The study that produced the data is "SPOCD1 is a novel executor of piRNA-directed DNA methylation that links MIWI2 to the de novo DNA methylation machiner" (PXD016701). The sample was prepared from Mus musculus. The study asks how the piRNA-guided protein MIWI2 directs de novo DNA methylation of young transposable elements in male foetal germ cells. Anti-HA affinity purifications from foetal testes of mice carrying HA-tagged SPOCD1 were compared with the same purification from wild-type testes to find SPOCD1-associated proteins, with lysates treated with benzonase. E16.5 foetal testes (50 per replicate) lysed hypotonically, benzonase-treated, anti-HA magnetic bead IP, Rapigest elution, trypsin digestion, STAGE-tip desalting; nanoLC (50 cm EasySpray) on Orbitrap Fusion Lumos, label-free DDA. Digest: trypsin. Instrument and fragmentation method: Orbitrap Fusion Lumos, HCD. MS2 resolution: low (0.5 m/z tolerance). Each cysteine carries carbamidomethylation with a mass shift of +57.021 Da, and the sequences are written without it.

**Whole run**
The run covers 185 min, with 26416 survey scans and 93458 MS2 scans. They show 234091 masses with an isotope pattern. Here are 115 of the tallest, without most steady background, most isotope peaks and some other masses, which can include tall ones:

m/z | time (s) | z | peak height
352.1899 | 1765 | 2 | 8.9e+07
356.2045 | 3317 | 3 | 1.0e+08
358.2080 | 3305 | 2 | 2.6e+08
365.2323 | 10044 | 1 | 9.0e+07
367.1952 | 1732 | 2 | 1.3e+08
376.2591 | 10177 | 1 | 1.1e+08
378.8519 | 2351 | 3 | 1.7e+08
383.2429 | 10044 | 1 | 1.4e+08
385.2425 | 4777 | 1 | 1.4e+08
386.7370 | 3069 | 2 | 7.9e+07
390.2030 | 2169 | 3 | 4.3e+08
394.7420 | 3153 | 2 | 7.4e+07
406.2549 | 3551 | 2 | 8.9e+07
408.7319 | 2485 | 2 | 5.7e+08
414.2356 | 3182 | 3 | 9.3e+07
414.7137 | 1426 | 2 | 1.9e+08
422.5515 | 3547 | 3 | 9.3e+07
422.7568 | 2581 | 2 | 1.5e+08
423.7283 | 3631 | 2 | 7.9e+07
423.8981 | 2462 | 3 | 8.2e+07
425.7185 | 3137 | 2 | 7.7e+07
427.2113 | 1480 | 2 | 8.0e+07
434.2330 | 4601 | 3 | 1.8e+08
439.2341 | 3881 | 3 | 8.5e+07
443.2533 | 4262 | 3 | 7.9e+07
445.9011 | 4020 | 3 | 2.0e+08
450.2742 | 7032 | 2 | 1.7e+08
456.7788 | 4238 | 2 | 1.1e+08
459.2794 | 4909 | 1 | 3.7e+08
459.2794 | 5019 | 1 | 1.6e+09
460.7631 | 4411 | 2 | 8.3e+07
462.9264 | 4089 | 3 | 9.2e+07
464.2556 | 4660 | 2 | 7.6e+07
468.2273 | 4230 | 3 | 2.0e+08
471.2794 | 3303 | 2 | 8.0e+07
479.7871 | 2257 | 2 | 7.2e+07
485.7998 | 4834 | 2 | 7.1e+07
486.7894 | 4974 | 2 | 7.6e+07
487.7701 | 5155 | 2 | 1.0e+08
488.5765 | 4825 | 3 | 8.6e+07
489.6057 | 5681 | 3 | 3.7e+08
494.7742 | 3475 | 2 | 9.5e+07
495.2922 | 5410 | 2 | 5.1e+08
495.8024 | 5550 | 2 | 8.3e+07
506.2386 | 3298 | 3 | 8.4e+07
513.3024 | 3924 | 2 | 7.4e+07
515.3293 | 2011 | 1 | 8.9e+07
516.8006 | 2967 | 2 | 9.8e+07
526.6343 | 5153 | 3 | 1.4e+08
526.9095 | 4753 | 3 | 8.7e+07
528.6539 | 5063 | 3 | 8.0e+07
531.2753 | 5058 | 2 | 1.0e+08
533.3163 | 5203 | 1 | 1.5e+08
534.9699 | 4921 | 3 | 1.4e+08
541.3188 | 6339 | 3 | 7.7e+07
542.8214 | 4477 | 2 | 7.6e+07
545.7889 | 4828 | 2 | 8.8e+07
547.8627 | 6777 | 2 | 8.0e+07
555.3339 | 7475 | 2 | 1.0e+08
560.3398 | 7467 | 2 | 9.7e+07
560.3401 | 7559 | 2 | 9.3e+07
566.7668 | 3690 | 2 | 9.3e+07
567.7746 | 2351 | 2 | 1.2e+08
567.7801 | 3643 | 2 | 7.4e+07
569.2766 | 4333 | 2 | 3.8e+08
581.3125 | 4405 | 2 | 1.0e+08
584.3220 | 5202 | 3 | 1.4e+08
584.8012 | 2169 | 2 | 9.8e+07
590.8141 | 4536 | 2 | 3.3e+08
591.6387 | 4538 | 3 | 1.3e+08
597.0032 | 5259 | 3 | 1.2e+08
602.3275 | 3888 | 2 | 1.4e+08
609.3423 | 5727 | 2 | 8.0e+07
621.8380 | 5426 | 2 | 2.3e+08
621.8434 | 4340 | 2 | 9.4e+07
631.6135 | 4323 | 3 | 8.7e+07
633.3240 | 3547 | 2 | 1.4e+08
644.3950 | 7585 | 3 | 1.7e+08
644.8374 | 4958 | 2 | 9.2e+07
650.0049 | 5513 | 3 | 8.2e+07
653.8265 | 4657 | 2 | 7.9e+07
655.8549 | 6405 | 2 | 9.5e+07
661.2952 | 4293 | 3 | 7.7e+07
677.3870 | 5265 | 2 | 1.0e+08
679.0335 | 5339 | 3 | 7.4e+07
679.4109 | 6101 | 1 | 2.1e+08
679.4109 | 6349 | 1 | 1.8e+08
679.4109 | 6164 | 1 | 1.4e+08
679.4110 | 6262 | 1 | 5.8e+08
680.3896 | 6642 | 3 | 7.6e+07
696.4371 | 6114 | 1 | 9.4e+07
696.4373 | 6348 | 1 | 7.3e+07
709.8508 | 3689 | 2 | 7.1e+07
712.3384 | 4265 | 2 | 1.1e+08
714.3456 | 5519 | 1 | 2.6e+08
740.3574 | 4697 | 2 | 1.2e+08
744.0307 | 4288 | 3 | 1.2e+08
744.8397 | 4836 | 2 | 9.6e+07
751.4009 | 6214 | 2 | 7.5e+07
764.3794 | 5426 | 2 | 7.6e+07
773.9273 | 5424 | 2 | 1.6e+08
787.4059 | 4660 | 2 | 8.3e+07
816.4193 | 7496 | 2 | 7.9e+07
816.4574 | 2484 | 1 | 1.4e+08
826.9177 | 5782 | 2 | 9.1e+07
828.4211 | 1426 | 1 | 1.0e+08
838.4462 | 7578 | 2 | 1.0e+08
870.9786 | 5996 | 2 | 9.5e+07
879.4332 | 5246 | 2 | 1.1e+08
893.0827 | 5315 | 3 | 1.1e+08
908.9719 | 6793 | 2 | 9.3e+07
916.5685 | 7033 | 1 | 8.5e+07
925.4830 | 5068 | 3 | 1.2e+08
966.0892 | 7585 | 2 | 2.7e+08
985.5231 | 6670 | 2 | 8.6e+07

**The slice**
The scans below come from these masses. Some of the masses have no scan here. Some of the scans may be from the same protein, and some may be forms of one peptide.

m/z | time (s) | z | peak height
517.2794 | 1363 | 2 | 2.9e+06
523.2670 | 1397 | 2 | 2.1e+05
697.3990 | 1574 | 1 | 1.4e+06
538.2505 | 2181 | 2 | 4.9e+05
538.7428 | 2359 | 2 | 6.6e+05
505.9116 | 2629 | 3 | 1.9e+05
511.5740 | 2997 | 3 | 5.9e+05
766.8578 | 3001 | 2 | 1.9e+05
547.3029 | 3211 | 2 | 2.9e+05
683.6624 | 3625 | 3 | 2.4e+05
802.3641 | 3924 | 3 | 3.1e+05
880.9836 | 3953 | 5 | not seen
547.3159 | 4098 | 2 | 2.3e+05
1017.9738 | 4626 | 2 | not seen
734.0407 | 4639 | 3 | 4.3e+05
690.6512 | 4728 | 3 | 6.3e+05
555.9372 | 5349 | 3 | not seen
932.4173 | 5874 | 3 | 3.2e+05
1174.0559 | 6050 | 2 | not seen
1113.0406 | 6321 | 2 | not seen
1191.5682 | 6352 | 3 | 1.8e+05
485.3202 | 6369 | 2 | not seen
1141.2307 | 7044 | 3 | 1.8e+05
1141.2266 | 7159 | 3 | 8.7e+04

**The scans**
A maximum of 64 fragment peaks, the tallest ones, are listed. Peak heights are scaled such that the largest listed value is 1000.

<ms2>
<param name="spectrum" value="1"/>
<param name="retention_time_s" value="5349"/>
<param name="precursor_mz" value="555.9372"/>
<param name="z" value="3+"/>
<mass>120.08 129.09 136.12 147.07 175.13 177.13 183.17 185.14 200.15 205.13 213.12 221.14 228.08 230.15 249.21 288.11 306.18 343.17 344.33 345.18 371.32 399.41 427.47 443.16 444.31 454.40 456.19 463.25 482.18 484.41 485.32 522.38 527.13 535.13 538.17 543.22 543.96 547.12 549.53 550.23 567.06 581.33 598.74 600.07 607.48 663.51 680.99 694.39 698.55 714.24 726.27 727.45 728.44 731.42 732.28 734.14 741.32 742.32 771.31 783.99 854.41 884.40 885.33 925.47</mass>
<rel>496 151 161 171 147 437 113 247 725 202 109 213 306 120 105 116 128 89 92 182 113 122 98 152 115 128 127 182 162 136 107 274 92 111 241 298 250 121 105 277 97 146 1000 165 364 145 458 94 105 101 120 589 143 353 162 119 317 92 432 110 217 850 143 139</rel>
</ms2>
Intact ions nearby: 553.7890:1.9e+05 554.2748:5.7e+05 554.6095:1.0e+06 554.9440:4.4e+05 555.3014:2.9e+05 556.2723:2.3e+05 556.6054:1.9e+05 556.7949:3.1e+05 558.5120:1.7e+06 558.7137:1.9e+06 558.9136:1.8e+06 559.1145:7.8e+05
Assignment: GFTFQCAICHVAVR [0.99]
Peaks accounted for: [(175.13, "y1"), (345.18, "y3"), (444.31, "y4"), (581.33, "y5"), (741.32, "y6"), (854.41, "y7"), (607.48, "y10²⁺"), (680.99, "y11²⁺"), (731.42, "y12²⁺"), (205.13, "b2"), (306.18, "b3"), (288.11, "b3-H2O"), (177.13, "a2"), (371.32, "y6²⁺ or b6²⁺"), (463.25, "y8²⁺ or b8²⁺"), (543.22, "y9²⁺ or b9²⁺"), (925.47, "y8 or b8"), (550.23, "precursor-H2O³⁺"), (120.08, "imm(F)"), (742.32, "y6 13C")]

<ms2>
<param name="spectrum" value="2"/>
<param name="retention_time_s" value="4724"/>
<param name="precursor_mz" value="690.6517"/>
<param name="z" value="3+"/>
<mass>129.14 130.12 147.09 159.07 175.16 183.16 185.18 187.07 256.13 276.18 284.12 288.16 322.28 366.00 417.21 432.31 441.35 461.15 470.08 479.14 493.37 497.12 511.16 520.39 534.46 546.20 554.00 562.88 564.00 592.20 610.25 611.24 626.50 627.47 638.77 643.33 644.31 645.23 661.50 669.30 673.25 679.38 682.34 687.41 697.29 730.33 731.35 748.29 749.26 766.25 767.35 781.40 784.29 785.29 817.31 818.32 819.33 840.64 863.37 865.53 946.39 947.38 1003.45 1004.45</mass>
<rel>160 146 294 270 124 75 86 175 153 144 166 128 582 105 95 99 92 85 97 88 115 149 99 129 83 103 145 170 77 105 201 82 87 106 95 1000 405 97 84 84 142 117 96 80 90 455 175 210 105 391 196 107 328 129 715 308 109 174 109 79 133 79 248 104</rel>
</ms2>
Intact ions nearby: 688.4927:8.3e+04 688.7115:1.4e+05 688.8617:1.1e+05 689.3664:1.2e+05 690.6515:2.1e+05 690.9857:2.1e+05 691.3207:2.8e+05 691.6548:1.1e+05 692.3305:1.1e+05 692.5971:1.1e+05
Assignment: ETEHISSPWGESSPEELR [0.99]
Peaks accounted for: [(175.16, "y1"), (288.16, "y2"), (417.21, "y3"), (546.20, "y4"), (643.33, "y5"), (322.28, "y5²⁺"), (730.33, "y6"), (817.31, "y7"), (946.39, "y8"), (1003.45, "y9"), (687.41, "y12²⁺"), (497.12, "b4"), (610.25, "b5"), (697.29, "b6"), (784.29, "b7"), (441.35, "b8²⁺"), (534.46, "b9²⁺"), (562.88, "b10²⁺"), (627.47, "b11²⁺"), (479.14, "b4-H2O"), (592.20, "b5-H2O"), (766.25, "b7-H2O"), (863.37, "b8-H2O"), (669.30, "a6"), (159.07, "imm(W)"), (611.24, "b5 13C"), (644.31, "y5 13C"), (731.35, "y6 13C"), (767.35, "b7-H2O 13C"), (785.29, "b7 13C"), (818.32, "y7 13C"), (947.38, "y8 13C"), (1004.45, "y9 13C")]

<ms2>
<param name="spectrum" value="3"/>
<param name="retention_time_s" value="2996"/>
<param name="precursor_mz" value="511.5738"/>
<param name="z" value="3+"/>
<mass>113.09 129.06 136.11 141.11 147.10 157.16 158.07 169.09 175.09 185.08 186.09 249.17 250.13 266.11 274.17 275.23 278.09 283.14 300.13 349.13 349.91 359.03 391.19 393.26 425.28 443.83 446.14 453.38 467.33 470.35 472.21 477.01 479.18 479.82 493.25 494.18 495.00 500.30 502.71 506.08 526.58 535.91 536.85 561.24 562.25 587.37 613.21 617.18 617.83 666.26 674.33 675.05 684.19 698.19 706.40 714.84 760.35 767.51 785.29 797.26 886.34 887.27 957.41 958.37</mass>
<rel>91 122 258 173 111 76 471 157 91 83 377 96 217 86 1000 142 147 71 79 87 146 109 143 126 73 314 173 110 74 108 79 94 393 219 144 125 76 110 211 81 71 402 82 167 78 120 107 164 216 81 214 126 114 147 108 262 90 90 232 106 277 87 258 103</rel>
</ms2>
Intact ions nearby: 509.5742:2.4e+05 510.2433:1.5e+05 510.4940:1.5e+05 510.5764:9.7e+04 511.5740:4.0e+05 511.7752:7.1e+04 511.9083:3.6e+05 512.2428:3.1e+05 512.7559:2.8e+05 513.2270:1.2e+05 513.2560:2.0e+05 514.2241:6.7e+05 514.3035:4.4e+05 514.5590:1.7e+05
Assignment: NANYLATSHDGDVR [0.99]
Peaks accounted for: [(175.09, "y1"), (274.17, "y2"), (561.24, "y5"), (698.19, "y6"), (785.29, "y7"), (393.26, "y7²⁺"), (886.34, "y8"), (443.83, "y8²⁺"), (957.41, "y9"), (479.18, "y9²⁺"), (535.91, "y10²⁺"), (617.18, "y11²⁺"), (674.33, "y12²⁺"), (186.09, "b2"), (300.13, "b3"), (157.16, "y1-H2O"), (526.58, "y10-H2O²⁺"), (283.14, "b3-NH3"), (158.07, "a2"), (446.14, "y4 or b4-NH3"), (136.11, "imm(Y)"), (562.25, "y5 13C"), (887.27, "y8 13C"), (958.37, "y9 13C")]

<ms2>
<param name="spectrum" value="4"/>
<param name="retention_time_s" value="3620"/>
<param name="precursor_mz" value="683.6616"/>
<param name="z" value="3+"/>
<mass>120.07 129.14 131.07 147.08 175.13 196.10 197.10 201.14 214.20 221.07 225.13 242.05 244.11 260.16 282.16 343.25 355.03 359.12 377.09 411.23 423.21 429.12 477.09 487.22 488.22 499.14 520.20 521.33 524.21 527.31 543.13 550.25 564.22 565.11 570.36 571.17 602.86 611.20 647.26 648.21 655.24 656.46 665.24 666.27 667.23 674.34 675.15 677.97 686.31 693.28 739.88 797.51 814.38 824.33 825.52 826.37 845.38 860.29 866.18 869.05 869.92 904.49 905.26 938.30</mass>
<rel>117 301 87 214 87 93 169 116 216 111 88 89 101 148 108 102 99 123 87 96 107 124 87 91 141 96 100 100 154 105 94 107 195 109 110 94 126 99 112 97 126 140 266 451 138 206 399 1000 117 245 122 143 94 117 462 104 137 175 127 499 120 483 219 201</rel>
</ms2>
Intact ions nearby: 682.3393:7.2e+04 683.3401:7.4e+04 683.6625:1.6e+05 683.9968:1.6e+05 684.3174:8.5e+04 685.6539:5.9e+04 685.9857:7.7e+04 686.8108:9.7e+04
Assignment: QLASGNCSEEKCPAASVLK [0.99]
Peaks accounted for: [(147.08, "y1"), (260.16, "y2"), (359.12, "y3"), (845.38, "y8"), (487.22, "y9²⁺"), (739.88, "y13²⁺"), (825.52, "y15²⁺"), (869.05, "y16²⁺"), (904.49, "y17²⁺"), (242.05, "b2"), (602.86, "b11²⁺"), (129.14, "y1-H2O"), (570.36, "y6-H2O"), (225.13, "b2-NH3"), (214.20, "a2"), (677.97, "precursor-H2O³⁺")]

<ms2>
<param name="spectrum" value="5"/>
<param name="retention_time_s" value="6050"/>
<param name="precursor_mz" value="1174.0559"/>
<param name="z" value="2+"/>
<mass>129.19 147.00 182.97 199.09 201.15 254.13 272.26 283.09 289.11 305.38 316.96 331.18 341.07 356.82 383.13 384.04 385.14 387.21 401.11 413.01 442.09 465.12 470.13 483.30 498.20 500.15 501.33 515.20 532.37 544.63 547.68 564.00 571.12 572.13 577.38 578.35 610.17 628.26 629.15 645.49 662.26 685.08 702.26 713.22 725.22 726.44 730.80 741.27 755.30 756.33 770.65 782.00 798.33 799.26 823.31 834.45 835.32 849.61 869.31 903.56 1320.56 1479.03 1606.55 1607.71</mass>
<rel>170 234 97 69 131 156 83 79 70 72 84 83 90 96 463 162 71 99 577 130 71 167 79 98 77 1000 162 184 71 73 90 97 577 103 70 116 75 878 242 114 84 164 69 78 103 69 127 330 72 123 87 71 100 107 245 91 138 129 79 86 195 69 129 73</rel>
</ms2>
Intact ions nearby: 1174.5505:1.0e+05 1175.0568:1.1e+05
Assignment: (ac)-AASEVAGLGAGTPSPSESSALCASK [0.99]
Peaks accounted for: [(147.00, "y1"), (465.12, "y4"), (578.35, "y5"), (823.31, "y8"), (1320.56, "y13"), (1606.55, "y17"), (401.11, "b4"), (500.15, "b5"), (571.12, "b6"), (628.26, "b7"), (741.27, "b8"), (798.33, "b9"), (869.31, "b10"), (702.26, "y14-H2O²⁺"), (730.80, "y15-H2O²⁺"), (254.13, "b3-H2O"), (383.13, "b4-H2O"), (610.17, "b7-H2O"), (713.22, "a8"), (384.04, "b4-H2O 13C"), (501.33, "b5 13C"), (572.13, "b6 13C"), (629.15, "b7 13C"), (1607.71, "y17 13C")]

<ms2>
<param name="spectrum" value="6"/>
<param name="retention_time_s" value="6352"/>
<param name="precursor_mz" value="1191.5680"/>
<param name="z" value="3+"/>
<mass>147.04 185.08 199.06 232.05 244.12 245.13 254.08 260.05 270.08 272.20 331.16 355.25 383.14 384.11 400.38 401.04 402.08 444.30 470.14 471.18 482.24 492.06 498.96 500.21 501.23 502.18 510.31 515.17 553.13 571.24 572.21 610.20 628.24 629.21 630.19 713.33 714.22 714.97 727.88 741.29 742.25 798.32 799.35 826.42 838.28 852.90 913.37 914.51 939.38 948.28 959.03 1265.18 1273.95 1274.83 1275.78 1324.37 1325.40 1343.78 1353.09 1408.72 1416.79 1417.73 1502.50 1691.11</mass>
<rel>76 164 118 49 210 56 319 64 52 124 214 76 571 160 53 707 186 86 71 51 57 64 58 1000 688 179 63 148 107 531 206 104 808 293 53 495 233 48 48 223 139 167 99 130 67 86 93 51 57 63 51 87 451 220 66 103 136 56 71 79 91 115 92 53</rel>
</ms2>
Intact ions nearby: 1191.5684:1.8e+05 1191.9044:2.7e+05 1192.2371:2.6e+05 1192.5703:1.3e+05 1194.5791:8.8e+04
Against scan 5, this peptide measures about 1225.58 Da heavier. Recurring here: that scan's b4, b5, b6, b7, b8, b9 and y1.
Assignment: (ac)-AASEVAGLGAGTPSPSESSALCASKSDESLPDGLSPK [0.99]
Peaks accounted for: [(147.04, "y1"), (244.12, "y2"), (331.16, "y3"), (444.30, "y4"), (501.23, "y5"), (713.33, "y7"), (826.42, "y8"), (913.37, "y9"), (1273.95, "y25²⁺"), (1324.37, "y26²⁺"), (1353.09, "y27²⁺"), (1416.79, "y29²⁺"), (185.08, "b2"), (272.20, "b3"), (401.04, "b4"), (500.21, "b5"), (571.24, "b6"), (628.24, "b7"), (741.29, "b8"), (798.32, "b9"), (1343.78, "y27-H2O²⁺"), (254.08, "b3-H2O"), (383.14, "b4-H2O"), (482.24, "b5-H2O"), (553.13, "b6-H2O"), (610.20, "b7-H2O"), (384.11, "b4-H2O 13C"), (402.08, "b4 13C"), (502.18, "y5 13C"), (572.21, "b6 13C"), (629.21, "b7 13C"), (714.22, "y7 13C"), (742.25, "b8 13C"), (799.35, "b9 13C"), (914.51, "y9 13C")]

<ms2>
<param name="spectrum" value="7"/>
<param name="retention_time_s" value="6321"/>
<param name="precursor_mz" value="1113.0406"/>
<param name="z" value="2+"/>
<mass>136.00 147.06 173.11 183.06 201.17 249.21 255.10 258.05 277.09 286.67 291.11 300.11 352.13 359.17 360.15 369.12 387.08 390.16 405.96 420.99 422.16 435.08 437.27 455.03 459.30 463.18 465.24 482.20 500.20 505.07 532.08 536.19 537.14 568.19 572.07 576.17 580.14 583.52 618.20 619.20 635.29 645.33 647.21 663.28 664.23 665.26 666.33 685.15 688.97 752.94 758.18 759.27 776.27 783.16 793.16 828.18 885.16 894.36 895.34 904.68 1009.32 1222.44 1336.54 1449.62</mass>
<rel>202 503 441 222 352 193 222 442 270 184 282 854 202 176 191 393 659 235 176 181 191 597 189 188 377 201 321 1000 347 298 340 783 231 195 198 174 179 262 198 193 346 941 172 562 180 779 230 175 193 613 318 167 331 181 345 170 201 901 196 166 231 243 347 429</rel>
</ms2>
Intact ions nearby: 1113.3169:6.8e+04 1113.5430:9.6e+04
Assignment: SLGELYILNVNDTQETCQK [0.99]
Peaks accounted for: [(147.06, "y1"), (435.08, "y3"), (536.19, "y4"), (665.26, "y5"), (793.16, "y6"), (894.36, "y7"), (1009.32, "y8"), (1222.44, "y10"), (1336.54, "y11"), (1449.62, "y12"), (201.17, "b2"), (258.05, "b3"), (387.08, "b4"), (500.20, "b5"), (663.28, "b6"), (776.27, "b7"), (647.21, "y5-H2O"), (183.06, "b2-H2O"), (369.12, "b4-H2O"), (482.20, "b5-H2O"), (645.33, "b6-H2O"), (173.11, "a2"), (359.17, "a4"), (635.29, "a6"), (136.00, "imm(Y)"), (537.14, "y4 13C"), (664.23, "b6 13C"), (666.33, "y5 13C"), (895.34, "y7 13C")]

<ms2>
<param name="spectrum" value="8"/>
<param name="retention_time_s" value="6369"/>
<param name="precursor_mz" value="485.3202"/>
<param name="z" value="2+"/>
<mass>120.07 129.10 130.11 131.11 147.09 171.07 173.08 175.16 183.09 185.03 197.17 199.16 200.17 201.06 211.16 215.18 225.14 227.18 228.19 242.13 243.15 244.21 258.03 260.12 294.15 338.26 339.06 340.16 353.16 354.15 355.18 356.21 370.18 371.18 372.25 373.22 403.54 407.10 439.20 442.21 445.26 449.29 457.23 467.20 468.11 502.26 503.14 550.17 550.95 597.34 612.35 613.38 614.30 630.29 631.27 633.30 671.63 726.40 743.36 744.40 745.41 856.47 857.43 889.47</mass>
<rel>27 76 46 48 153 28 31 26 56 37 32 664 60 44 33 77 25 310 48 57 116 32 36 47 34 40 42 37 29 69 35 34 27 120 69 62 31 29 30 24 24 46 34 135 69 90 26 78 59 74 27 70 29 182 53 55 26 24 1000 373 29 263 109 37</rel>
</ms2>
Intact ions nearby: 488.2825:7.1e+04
Assignment: LLLQEILK [0.99]
Peaks accounted for: [(147.09, "y1"), (260.12, "y2"), (373.22, "y3"), (502.26, "y4"), (630.29, "y5"), (743.36, "y6"), (856.47, "y7"), (227.18, "b2"), (597.34, "b5"), (129.10, "y1-H2O"), (242.13, "y2-H2O"), (243.15, "y2-NH3"), (612.35, "y5-H2O"), (613.38, "y5-NH3"), (726.40, "y6-NH3"), (199.16, "a2"), (503.14, "y4 13C"), (614.30, "y5-NH3 13C"), (631.27, "y5 13C"), (744.40, "y6 13C"), (857.43, "y7 13C")]

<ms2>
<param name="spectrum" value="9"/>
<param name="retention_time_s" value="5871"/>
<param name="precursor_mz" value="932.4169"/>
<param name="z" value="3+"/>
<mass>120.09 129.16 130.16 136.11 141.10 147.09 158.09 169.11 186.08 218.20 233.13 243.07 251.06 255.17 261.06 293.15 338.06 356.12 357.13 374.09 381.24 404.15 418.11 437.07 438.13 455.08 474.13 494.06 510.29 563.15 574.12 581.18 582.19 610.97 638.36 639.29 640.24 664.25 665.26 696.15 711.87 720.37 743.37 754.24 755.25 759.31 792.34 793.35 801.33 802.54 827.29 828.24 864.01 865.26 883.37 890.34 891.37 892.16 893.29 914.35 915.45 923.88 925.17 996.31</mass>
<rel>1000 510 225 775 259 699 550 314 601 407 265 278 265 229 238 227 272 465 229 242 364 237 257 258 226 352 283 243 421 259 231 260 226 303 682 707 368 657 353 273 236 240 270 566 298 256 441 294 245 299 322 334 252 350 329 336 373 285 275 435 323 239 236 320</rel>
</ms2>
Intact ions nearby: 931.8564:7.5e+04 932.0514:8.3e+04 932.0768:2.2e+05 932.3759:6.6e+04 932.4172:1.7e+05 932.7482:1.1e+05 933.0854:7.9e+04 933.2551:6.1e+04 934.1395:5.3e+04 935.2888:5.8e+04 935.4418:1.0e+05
Assignment: not identified

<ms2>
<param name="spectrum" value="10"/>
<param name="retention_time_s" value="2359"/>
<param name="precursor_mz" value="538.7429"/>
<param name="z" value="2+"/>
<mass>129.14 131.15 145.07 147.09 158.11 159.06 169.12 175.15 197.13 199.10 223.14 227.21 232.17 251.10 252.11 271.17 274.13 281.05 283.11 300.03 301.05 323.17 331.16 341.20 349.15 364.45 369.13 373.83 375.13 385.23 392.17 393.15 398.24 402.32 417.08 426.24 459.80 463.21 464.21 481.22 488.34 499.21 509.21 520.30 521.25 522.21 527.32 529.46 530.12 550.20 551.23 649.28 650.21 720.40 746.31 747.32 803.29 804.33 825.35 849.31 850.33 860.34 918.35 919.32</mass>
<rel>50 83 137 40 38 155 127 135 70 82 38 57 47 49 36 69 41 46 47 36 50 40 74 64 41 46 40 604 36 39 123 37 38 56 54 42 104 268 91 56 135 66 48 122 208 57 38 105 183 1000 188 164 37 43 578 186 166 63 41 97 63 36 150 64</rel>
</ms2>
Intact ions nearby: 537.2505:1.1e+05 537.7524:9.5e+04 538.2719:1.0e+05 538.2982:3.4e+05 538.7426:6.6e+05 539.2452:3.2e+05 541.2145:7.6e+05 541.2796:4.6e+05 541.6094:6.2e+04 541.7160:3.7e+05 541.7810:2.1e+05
Assignment: TGN(deam)GPVSACGR [0.99]
Peaks accounted for: [(175.15, "y1"), (232.17, "y2"), (392.17, "y3"), (463.21, "y4"), (550.20, "y5"), (649.28, "y6"), (746.31, "y7"), (373.83, "y7²⁺"), (803.29, "y8"), (402.32, "y8²⁺"), (918.35, "y9"), (459.80, "y9²⁺"), (488.34, "y10²⁺"), (159.06, "b2"), (274.13, "b3"), (331.16, "b4"), (527.32, "b6"), (158.11, "y1-NH3"), (375.13, "y3-NH3"), (509.21, "b6-H2O"), (131.15, "a2"), (499.21, "a6"), (393.15, "y3 13C"), (464.21, "y4 13C"), (551.23, "y5 13C"), (650.21, "y6 13C"), (747.32, "y7 13C"), (804.33, "y8 13C"), (919.32, "y9 13C")]

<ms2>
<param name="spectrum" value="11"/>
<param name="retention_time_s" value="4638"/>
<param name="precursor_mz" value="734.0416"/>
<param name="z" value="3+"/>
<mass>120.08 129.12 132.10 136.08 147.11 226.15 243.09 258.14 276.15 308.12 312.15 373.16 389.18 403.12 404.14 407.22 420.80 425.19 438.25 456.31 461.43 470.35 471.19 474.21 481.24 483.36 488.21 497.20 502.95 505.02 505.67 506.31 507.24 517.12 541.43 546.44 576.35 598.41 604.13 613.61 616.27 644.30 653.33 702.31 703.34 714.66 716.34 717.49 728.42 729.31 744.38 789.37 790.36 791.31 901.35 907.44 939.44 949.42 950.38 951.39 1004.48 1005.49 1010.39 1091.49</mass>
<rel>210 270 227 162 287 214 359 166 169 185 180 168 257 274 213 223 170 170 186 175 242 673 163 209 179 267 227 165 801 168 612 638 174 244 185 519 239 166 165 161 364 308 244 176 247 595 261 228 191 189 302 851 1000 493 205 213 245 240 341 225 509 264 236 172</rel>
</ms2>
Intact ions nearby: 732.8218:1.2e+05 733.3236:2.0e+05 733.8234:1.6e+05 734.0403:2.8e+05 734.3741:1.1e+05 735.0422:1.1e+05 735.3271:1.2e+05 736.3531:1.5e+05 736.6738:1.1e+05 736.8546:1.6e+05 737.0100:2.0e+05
Assignment: LGHVVM(ox)GNN(deam)AVSPYQQVIEK [0.65]; LGHVVM(ox)GN(deam)NAVSPYQQVIEK [0.35]
Too few site-determining ions to place the modification firmly.
Peaks accounted for, taking the likeliest candidate: [(147.11, "y1"), (276.15, "y2"), (389.18, "y3"), (488.21, "y4"), (616.27, "y5"), (744.38, "y6"), (907.44, "y7"), (1004.48, "y8"), (502.95, "y8²⁺"), (1091.49, "y9"), (308.12, "b3"), (407.22, "b4"), (506.31, "b5"), (653.33, "b6"), (939.44, "b9"), (470.35, "b9²⁺"), (1010.39, "b10"), (505.67, "b10²⁺"), (258.14, "y2-H2O"), (546.44, "y9²⁺ or b11-H2O²⁺"), (136.08, "imm(Y)"), (507.24, "b5 13C"), (1005.49, "y8 13C")]

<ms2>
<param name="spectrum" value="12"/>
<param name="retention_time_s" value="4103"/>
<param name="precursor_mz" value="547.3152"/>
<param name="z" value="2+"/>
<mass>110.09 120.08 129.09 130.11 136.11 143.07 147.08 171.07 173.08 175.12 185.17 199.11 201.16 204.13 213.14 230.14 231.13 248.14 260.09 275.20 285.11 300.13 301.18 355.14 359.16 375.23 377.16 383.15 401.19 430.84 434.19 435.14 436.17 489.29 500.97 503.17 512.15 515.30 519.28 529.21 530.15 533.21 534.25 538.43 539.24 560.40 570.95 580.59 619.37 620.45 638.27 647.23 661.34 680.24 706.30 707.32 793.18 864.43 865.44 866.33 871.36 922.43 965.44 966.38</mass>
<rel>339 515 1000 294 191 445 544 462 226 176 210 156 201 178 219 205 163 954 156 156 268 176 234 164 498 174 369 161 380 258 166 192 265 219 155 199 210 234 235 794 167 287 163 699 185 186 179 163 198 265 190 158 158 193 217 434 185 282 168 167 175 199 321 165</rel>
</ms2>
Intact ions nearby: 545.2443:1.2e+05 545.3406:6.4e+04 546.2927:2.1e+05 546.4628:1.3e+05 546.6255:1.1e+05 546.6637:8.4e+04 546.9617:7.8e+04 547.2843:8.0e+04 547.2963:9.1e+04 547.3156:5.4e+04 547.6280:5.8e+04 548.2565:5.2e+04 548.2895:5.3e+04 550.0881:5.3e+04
Assignment: KTAISLFEGK [0.99]
Peaks accounted for: [(147.08, "y1"), (204.13, "y2"), (680.24, "y6"), (864.43, "y8"), (965.44, "y9"), (230.14, "b2"), (301.18, "b3"), (129.09, "y1-H2O"), (213.14, "b2-NH3"), (538.43, "precursor-H2O²⁺"), (120.08, "imm(F)"), (865.44, "y8 13C"), (966.38, "y9 13C")]

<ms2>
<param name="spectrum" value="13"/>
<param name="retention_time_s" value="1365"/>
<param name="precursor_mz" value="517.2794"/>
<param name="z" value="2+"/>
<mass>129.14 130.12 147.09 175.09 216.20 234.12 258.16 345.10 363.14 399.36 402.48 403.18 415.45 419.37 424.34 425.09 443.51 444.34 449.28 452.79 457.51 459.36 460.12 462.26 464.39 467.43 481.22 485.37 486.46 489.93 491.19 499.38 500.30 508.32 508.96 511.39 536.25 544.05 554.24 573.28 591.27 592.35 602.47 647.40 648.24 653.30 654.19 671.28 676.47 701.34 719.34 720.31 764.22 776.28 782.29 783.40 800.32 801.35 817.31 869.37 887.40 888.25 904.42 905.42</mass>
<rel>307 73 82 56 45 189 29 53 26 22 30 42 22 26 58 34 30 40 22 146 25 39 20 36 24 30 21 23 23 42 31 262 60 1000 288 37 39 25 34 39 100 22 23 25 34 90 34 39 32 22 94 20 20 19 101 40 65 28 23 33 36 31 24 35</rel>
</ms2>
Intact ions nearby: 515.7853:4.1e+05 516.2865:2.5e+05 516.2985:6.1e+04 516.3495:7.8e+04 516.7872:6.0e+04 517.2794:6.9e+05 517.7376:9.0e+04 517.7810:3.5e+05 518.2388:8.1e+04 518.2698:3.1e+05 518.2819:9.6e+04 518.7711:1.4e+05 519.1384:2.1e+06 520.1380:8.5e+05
Assignment: EGKKEVESK [0.99]
Peaks accounted for: [(147.09, "y1"), (234.12, "y2"), (363.14, "y3"), (462.26, "y4"), (591.27, "y5"), (719.34, "y6"), (904.42, "y8"), (452.79, "y8²⁺"), (671.28, "b6"), (800.32, "b7"), (129.14, "y1-H2O"), (345.10, "y3-H2O"), (573.28, "y5-H2O"), (701.34, "y6-H2O"), (554.24, "b5-H2O"), (653.30, "b6-H2O"), (782.29, "b7-H2O"), (869.37, "b8-H2O"), (508.32, "precursor-H2O²⁺"), (592.35, "y5 13C"), (654.19, "b6-H2O 13C"), (720.31, "y6 13C"), (801.35, "b7 13C")]

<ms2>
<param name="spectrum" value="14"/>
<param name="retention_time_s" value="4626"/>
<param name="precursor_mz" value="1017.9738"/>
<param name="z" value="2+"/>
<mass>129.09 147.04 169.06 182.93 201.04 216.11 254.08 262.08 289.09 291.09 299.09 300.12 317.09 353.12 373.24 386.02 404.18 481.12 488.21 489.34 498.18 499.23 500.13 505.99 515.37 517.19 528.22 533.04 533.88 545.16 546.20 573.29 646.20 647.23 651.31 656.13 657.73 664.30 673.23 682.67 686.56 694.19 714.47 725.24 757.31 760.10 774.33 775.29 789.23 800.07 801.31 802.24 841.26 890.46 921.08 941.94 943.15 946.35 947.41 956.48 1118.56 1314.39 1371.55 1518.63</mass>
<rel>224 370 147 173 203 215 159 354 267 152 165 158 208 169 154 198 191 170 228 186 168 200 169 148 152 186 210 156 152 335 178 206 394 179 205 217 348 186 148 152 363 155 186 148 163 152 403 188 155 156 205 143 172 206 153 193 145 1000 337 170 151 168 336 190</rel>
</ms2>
Assignment: LSTNTFGPVGN(deam)GDQTGPESR [0.90]; LSTNTFGPVGNGDQ(deam)TGPESR [0.05]
Too few site-determining ions to place the modification firmly.
Peaks accounted for, taking the likeliest candidate: [(262.08, "y2"), (488.21, "y4"), (545.16, "y5"), (646.20, "y6"), (774.33, "y7"), (946.35, "y9"), (1314.39, "y13"), (657.73, "y13²⁺"), (1371.55, "y14"), (686.56, "y14²⁺"), (1518.63, "y15"), (201.04, "b2"), (517.19, "b5"), (664.30, "b6"), (528.22, "y5-NH3"), (757.31, "y7-NH3"), (499.23, "b5-H2O"), (801.31, "b8-NH3"), (956.48, "b10-H2O"), (775.29, "y7 13C"), (947.41, "y9 13C")]

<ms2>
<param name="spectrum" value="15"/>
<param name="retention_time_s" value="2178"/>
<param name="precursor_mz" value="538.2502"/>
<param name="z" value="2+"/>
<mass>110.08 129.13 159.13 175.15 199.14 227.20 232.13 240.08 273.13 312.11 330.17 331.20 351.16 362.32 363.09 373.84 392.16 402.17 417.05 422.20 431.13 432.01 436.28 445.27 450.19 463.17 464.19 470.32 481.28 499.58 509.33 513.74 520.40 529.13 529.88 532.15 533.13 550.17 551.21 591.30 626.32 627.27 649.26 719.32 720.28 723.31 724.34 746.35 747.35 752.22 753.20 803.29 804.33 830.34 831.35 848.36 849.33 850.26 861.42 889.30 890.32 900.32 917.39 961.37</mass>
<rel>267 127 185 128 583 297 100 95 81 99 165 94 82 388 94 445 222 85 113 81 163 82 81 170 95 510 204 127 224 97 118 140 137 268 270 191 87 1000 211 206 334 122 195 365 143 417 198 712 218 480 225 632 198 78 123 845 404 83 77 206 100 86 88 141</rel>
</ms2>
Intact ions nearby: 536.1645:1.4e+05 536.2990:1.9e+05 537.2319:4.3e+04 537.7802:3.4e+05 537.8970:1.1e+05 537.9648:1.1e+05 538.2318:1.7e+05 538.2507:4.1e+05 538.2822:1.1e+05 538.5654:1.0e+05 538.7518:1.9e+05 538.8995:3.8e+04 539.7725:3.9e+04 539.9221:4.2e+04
Relative to scan 10, this peptide measures about 0.99 Da lighter. The peaks in common include that scan's y3, y4, y5, y6, y7, y7²⁺, y8 and y8²⁺.
Assignment: TGNGPVSACGR [0.99]
Peaks accounted for: [(175.15, "y1"), (232.13, "y2"), (392.16, "y3"), (463.17, "y4"), (550.17, "y5"), (649.26, "y6"), (746.35, "y7"), (373.84, "y7²⁺"), (803.29, "y8"), (402.17, "y8²⁺"), (917.39, "y9"), (159.13, "b2"), (273.13, "b3"), (330.17, "b4"), (900.32, "y9-NH3"), (312.11, "b4-H2O"), (529.13, "precursor-H2O²⁺"), (464.19, "y4 13C"), (551.21, "y5 13C"), (747.35, "y7 13C"), (804.33, "y8 13C")]

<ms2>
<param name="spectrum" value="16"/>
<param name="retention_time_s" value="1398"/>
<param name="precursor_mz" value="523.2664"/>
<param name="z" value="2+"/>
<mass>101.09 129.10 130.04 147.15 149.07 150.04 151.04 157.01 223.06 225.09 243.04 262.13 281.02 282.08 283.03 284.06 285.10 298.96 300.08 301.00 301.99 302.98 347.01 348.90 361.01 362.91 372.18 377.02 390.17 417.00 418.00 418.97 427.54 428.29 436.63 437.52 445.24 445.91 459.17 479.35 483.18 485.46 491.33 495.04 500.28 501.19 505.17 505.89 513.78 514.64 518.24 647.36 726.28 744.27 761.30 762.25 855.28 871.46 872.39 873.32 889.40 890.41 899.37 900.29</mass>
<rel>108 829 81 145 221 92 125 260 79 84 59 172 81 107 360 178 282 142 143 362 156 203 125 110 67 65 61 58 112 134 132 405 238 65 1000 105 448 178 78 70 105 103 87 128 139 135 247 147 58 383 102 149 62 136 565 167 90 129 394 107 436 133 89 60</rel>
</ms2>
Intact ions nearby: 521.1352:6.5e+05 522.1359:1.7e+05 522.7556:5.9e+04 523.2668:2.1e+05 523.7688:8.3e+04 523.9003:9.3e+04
Assignment: GVQNEQKDK [0.99]
Peaks accounted for: [(147.15, "y1"), (262.13, "y2"), (390.17, "y3"), (518.24, "y4"), (647.36, "y5"), (761.30, "y6"), (889.40, "y7"), (445.24, "y7²⁺"), (157.01, "b2"), (285.10, "b3"), (899.37, "b8"), (129.10, "a2"), (500.28, "y4-H2O or a5"), (871.46, "y7-H2O or a8"), (514.64, "precursor-H2O²⁺"), (762.25, "y6 13C"), (890.41, "y7 13C"), (900.29, "b8 13C")]

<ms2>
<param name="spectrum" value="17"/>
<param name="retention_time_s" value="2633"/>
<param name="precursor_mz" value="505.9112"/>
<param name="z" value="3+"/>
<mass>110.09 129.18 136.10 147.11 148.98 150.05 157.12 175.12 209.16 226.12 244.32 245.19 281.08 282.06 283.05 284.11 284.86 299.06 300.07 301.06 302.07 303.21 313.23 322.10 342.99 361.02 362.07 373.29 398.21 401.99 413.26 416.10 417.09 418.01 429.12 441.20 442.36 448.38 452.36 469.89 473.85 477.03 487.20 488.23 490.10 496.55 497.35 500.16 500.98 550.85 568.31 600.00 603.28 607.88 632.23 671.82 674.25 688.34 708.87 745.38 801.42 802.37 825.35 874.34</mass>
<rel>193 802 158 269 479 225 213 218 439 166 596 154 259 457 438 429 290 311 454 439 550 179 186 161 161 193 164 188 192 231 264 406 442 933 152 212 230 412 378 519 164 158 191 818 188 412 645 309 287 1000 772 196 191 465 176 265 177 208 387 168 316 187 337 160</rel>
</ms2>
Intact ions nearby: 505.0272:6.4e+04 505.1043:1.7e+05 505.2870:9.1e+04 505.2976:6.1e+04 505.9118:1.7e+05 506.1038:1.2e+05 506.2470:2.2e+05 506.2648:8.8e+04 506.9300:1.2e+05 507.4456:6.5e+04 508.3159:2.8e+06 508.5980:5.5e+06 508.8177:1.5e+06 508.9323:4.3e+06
Assignment: (ac)-MKNPEEAADGKQR [0.99]
Peaks accounted for: [(175.12, "y1"), (488.23, "y4"), (603.28, "y5"), (674.25, "y6"), (745.38, "y7"), (373.29, "y7²⁺"), (874.34, "y8"), (550.85, "y10²⁺"), (607.88, "y11²⁺"), (302.07, "b2"), (416.10, "b3"), (157.12, "y1-H2O"), (398.21, "b3-H2O"), (448.38, "y12³⁺ or b8-H2O²⁺"), (500.16, "precursor-H2O³⁺")]

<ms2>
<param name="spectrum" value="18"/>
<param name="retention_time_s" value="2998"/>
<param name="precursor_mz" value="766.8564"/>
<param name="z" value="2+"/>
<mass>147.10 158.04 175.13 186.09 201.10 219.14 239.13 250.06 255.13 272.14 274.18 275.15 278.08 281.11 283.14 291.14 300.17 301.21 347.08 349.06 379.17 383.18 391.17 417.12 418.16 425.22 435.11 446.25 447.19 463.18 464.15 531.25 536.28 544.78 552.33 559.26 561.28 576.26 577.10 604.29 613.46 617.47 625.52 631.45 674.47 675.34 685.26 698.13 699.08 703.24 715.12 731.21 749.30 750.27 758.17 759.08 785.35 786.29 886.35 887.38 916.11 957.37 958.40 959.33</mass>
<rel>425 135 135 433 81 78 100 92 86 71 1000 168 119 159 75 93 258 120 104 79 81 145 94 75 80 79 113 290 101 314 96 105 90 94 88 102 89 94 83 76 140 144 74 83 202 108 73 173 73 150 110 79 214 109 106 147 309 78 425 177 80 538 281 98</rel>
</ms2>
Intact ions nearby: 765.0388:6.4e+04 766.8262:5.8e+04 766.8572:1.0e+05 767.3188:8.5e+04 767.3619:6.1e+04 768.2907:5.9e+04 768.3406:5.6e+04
The same neutral mass as scan 3, in a different charge state and at about the same time. Recurring here: scan 3's y1, y2, y5, y7, y8, y9, y11²⁺ and y12²⁺.
Assignment: NANYLATSHDGDVR [0.99]
Peaks accounted for: [(175.13, "y1"), (274.18, "y2"), (446.25, "y4"), (561.28, "y5"), (785.35, "y7"), (886.35, "y8"), (957.37, "y9"), (617.47, "y11²⁺"), (674.47, "y12²⁺"), (186.09, "b2"), (300.17, "b3"), (463.18, "b4"), (576.26, "b5"), (283.14, "b3-NH3"), (559.26, "b5-NH3"), (731.21, "b7-NH3"), (272.14, "a3"), (158.04, "a2 or y1-NH3"), (447.19, "y4 13C"), (464.15, "b4 13C"), (786.29, "y7 13C"), (887.38, "y8 13C"), (958.40, "y9 13C")]

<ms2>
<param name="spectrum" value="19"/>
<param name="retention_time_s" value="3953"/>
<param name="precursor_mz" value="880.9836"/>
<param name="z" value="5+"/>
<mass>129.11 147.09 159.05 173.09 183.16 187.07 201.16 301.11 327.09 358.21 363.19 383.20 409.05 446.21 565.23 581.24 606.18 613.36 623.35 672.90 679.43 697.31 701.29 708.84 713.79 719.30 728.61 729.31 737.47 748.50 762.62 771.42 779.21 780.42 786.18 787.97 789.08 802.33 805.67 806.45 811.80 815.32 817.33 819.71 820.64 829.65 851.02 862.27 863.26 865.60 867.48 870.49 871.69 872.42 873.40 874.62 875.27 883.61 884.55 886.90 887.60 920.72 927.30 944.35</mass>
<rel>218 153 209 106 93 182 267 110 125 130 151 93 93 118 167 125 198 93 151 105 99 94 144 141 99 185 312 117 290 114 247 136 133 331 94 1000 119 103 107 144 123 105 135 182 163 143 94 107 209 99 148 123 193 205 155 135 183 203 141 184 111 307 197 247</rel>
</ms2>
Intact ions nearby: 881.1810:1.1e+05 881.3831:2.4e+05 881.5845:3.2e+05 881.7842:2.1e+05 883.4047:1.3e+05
Assignment: QEKPVN(deam)GEDKGDSGVDTQNSEGNADEEDPLGPNCYYDKTK [0.65]; Q(deam)EKPVNGEDKGDSGVDTQNSEGNADEEDPLGPNCYYDKTK [0.05]
Too few site-determining ions to place the modification firmly.
Peaks accounted for, taking the likeliest candidate: [(147.09, "y1"), (817.33, "y6"), (728.61, "y12²⁺"), (697.31, "b6"), (771.42, "b15²⁺"), (129.11, "y1-H2O"), (358.21, "a3 or y3-H2O")]

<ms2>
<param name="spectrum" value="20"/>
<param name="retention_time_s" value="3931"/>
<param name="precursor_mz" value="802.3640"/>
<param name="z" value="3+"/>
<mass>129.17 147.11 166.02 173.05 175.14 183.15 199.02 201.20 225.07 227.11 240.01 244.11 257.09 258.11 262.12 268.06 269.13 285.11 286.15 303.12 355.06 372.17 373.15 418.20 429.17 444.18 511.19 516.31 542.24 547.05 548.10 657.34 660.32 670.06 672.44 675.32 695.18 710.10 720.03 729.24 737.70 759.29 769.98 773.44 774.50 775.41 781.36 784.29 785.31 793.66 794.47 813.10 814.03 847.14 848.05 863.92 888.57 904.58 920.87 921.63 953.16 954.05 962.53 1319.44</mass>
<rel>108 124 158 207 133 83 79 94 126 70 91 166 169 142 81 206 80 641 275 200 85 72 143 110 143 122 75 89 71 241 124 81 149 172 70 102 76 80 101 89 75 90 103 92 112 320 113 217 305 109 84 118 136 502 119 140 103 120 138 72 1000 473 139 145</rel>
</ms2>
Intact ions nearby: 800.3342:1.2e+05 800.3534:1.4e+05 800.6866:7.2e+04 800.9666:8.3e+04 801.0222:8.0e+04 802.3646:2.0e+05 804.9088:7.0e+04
Assignment: DGAEQPDSGPLPRPSPCPQEDR [0.99]
Peaks accounted for: [(175.14, "y1"), (670.06, "y11²⁺"), (847.14, "y15²⁺"), (904.58, "y16²⁺"), (953.16, "y17²⁺"), (173.05, "b2"), (244.11, "b3"), (373.15, "b4"), (227.11, "b3-NH3"), (355.06, "b4-H2O"), (695.18, "b7-H2O"), (920.87, "b18-H2O²⁺")]

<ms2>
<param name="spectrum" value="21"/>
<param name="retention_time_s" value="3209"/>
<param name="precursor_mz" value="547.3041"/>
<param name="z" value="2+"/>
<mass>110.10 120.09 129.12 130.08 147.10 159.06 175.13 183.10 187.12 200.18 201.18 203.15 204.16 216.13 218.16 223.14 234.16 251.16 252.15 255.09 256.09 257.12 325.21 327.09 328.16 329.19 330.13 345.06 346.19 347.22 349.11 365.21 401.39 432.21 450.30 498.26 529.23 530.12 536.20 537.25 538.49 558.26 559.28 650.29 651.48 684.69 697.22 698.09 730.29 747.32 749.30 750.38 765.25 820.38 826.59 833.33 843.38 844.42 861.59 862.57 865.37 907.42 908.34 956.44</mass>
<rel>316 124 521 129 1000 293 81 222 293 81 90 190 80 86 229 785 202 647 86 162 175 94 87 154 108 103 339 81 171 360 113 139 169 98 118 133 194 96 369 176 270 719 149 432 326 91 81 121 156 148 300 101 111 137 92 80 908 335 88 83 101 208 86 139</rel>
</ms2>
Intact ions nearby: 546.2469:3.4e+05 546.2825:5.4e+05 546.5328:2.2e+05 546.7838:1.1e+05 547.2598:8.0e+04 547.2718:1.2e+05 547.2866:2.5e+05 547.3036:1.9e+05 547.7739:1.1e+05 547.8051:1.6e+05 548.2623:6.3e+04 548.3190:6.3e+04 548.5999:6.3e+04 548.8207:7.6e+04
Assignment: HILGDPNLSK [0.99]
Peaks accounted for: [(147.10, "y1"), (234.16, "y2"), (347.22, "y3"), (558.26, "y5"), (730.29, "y7"), (843.38, "y8"), (956.44, "y9"), (251.16, "b2"), (536.20, "b5"), (747.32, "b7"), (129.12, "y1-H2O"), (216.13, "y2-H2O"), (346.19, "b3-H2O"), (223.14, "a2"), (538.49, "precursor-H2O²⁺"), (537.25, "b5 13C"), (559.28, "y5 13C"), (844.42, "y8 13C")]

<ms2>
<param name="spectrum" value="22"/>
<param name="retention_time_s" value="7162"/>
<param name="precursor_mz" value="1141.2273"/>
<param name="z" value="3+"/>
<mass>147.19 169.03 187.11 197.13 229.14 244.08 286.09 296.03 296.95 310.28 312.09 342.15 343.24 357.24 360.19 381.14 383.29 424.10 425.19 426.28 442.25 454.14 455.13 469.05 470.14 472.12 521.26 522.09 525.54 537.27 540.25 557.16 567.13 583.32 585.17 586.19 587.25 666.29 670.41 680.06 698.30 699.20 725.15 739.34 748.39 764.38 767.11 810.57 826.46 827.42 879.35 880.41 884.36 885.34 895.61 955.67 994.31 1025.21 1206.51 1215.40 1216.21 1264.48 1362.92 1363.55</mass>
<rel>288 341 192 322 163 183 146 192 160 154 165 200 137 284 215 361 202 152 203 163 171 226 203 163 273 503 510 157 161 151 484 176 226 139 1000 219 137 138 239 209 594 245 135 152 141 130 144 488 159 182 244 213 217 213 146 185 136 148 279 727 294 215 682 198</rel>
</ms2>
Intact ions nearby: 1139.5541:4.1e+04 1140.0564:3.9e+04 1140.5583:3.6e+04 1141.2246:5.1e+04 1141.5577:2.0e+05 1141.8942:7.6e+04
Assignment: DAGLDLLPVVPPAN(deam)GVEGVRVDQDDDQDSSSLK [0.85]
Peaks accounted for: [(147.19, "y1"), (521.26, "y5"), (764.38, "y7"), (879.35, "y8"), (994.31, "y9"), (1025.21, "y19²⁺"), (1215.40, "y23²⁺"), (810.57, "y23³⁺"), (1264.48, "y24²⁺"), (1362.92, "y26²⁺"), (187.11, "b2"), (244.08, "b3"), (357.24, "b4"), (472.12, "b5"), (585.17, "b6"), (698.30, "b7"), (169.03, "b2-H2O"), (454.14, "b5-H2O"), (522.09, "y5 13C"), (586.19, "b6 13C"), (699.20, "b7 13C")]

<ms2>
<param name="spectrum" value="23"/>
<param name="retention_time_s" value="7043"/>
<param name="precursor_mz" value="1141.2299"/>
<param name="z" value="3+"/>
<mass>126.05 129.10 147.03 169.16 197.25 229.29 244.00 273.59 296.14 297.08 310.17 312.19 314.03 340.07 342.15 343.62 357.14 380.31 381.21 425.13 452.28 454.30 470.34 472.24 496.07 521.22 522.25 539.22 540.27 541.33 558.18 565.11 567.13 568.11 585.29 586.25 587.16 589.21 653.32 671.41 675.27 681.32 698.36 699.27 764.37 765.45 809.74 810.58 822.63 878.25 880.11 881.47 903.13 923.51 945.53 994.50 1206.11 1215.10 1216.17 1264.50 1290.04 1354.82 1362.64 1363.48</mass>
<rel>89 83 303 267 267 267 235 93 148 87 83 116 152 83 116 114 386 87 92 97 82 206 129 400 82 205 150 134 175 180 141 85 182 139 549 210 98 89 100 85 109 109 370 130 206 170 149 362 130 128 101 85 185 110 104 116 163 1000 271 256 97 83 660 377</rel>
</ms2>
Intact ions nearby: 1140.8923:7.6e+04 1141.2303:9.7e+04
The same precursor as scan 22, but 2 min earlier. Shared peaks include scan 22's b7, y1, y5, y7, y9, y23³⁺, y24²⁺ and y26²⁺.
Assignment: DAGLDLLPVVPPAN(deam)GVEGVRVDQDDDQDSSSLK [0.75]; DAGLDLLPVVPPANGVEGVRVDQDDDQDSSSLK at M+1 [0.05]
Peaks accounted for, taking the likeliest candidate: [(147.03, "y1"), (521.22, "y5"), (764.37, "y7"), (994.50, "y9"), (810.58, "y23³⁺"), (1264.50, "y24²⁺"), (1362.64, "y26²⁺"), (244.00, "b3"), (357.14, "b4"), (472.24, "b5"), (585.29, "b6"), (698.36, "b7"), (129.10, "y1-H2O"), (1215.10, "y23²⁺ or b24²⁺"), (586.25, "b6 13C"), (699.27, "b7 13C")]

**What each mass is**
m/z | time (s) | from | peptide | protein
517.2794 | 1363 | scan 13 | EGKKEVESK | Psip1
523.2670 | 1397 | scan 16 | GVQNEQKDK | Nabp1
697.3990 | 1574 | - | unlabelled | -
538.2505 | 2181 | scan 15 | TGNGPVSACGR | Stau1
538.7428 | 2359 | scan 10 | TGN(deam)GPVSACGR | Stau1
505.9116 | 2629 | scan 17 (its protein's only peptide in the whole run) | (ac)-MKNPEEAADGKQR | Rnaseh2c (rests on one peptide)
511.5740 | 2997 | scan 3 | NANYLATSHDGDVR | Wdr59
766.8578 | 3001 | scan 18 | NANYLATSHDGDVR | Wdr59
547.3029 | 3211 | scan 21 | HILGDPNLSK | Dhx40
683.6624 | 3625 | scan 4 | QLASGNCSEEKCPAASVLK | Rnf214
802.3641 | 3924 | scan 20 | DGAEQPDSGPLPRPSPCPQEDR | cDNA sequence BC034090 (A0A087WP46)
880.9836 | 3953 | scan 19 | QEKPVN(deam)GEDKGDSGVDTQNSEGNADEEDPLGPNCYYDKTK (uncertain) | Lsm14a, if the peptide is right
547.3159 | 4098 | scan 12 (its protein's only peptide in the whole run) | KTAISLFEGK | Actr8 (rests on one peptide)
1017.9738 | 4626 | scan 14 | LSTNTFGPVGN(deam)GDQTGPESR (site uncertain) | Nabp1
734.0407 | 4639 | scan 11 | LGHVVM(ox)GNN(deam)AVSPYQQVIEK (site uncertain) | Eif3e
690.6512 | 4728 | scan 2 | ETEHISSPWGESSPEELR | Wdr59
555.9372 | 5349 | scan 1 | GFTFQCAICHVAVR | Wdr59
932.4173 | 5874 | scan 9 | unlabelled | -
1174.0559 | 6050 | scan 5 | (ac)-AASEVAGLGAGTPSPSESSALCASK | Rnf214
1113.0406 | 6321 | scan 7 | SLGELYILNVNDTQETCQK | Wdr59
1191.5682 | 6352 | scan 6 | (ac)-AASEVAGLGAGTPSPSESSALCASKSDESLPDGLSPK | Rnf214
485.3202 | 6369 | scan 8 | LLLQEILK | cDNA sequence BC034090 (A0A087WP46)
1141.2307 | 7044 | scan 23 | DAGLDLLPVVPPAN(deam)GVEGVRVDQDDDQDSSSLK (uncertain) | Rnf214, if the peptide is right
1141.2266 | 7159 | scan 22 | DAGLDLLPVVPPAN(deam)GVEGVRVDQDDDQDSSSLK | Rnf214

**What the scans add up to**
- Scans 1, 2, 3, 7 and 18: 4 peptides of GATOR2 complex protein WDR59 (Wdr59, Q8C0M0). These scans cover residues 160-173, 661-679, 828-845 and 937-950 of its 992 residues.
- Scans 4, 5, 6 and 22: 4 peptides of RING finger protein 214 (Rnf214, Q8BFU3). These scans cover residues 2-38, 143-161 and 166-198 of its 668 residues. Scan 23 may belong here too.
- Scans 8 and 20: 2 peptides of cDNA sequence BC034090 (BC034090, A0A087WP46). These scans cover residues 35-56 and 286-293 of its 1202 residues.
- Scans 14 and 16: 2 peptides of SOSS complex subunit B2 (Nabp1, Q8BGW5). These scans cover residues 126-154 of its 198 residues.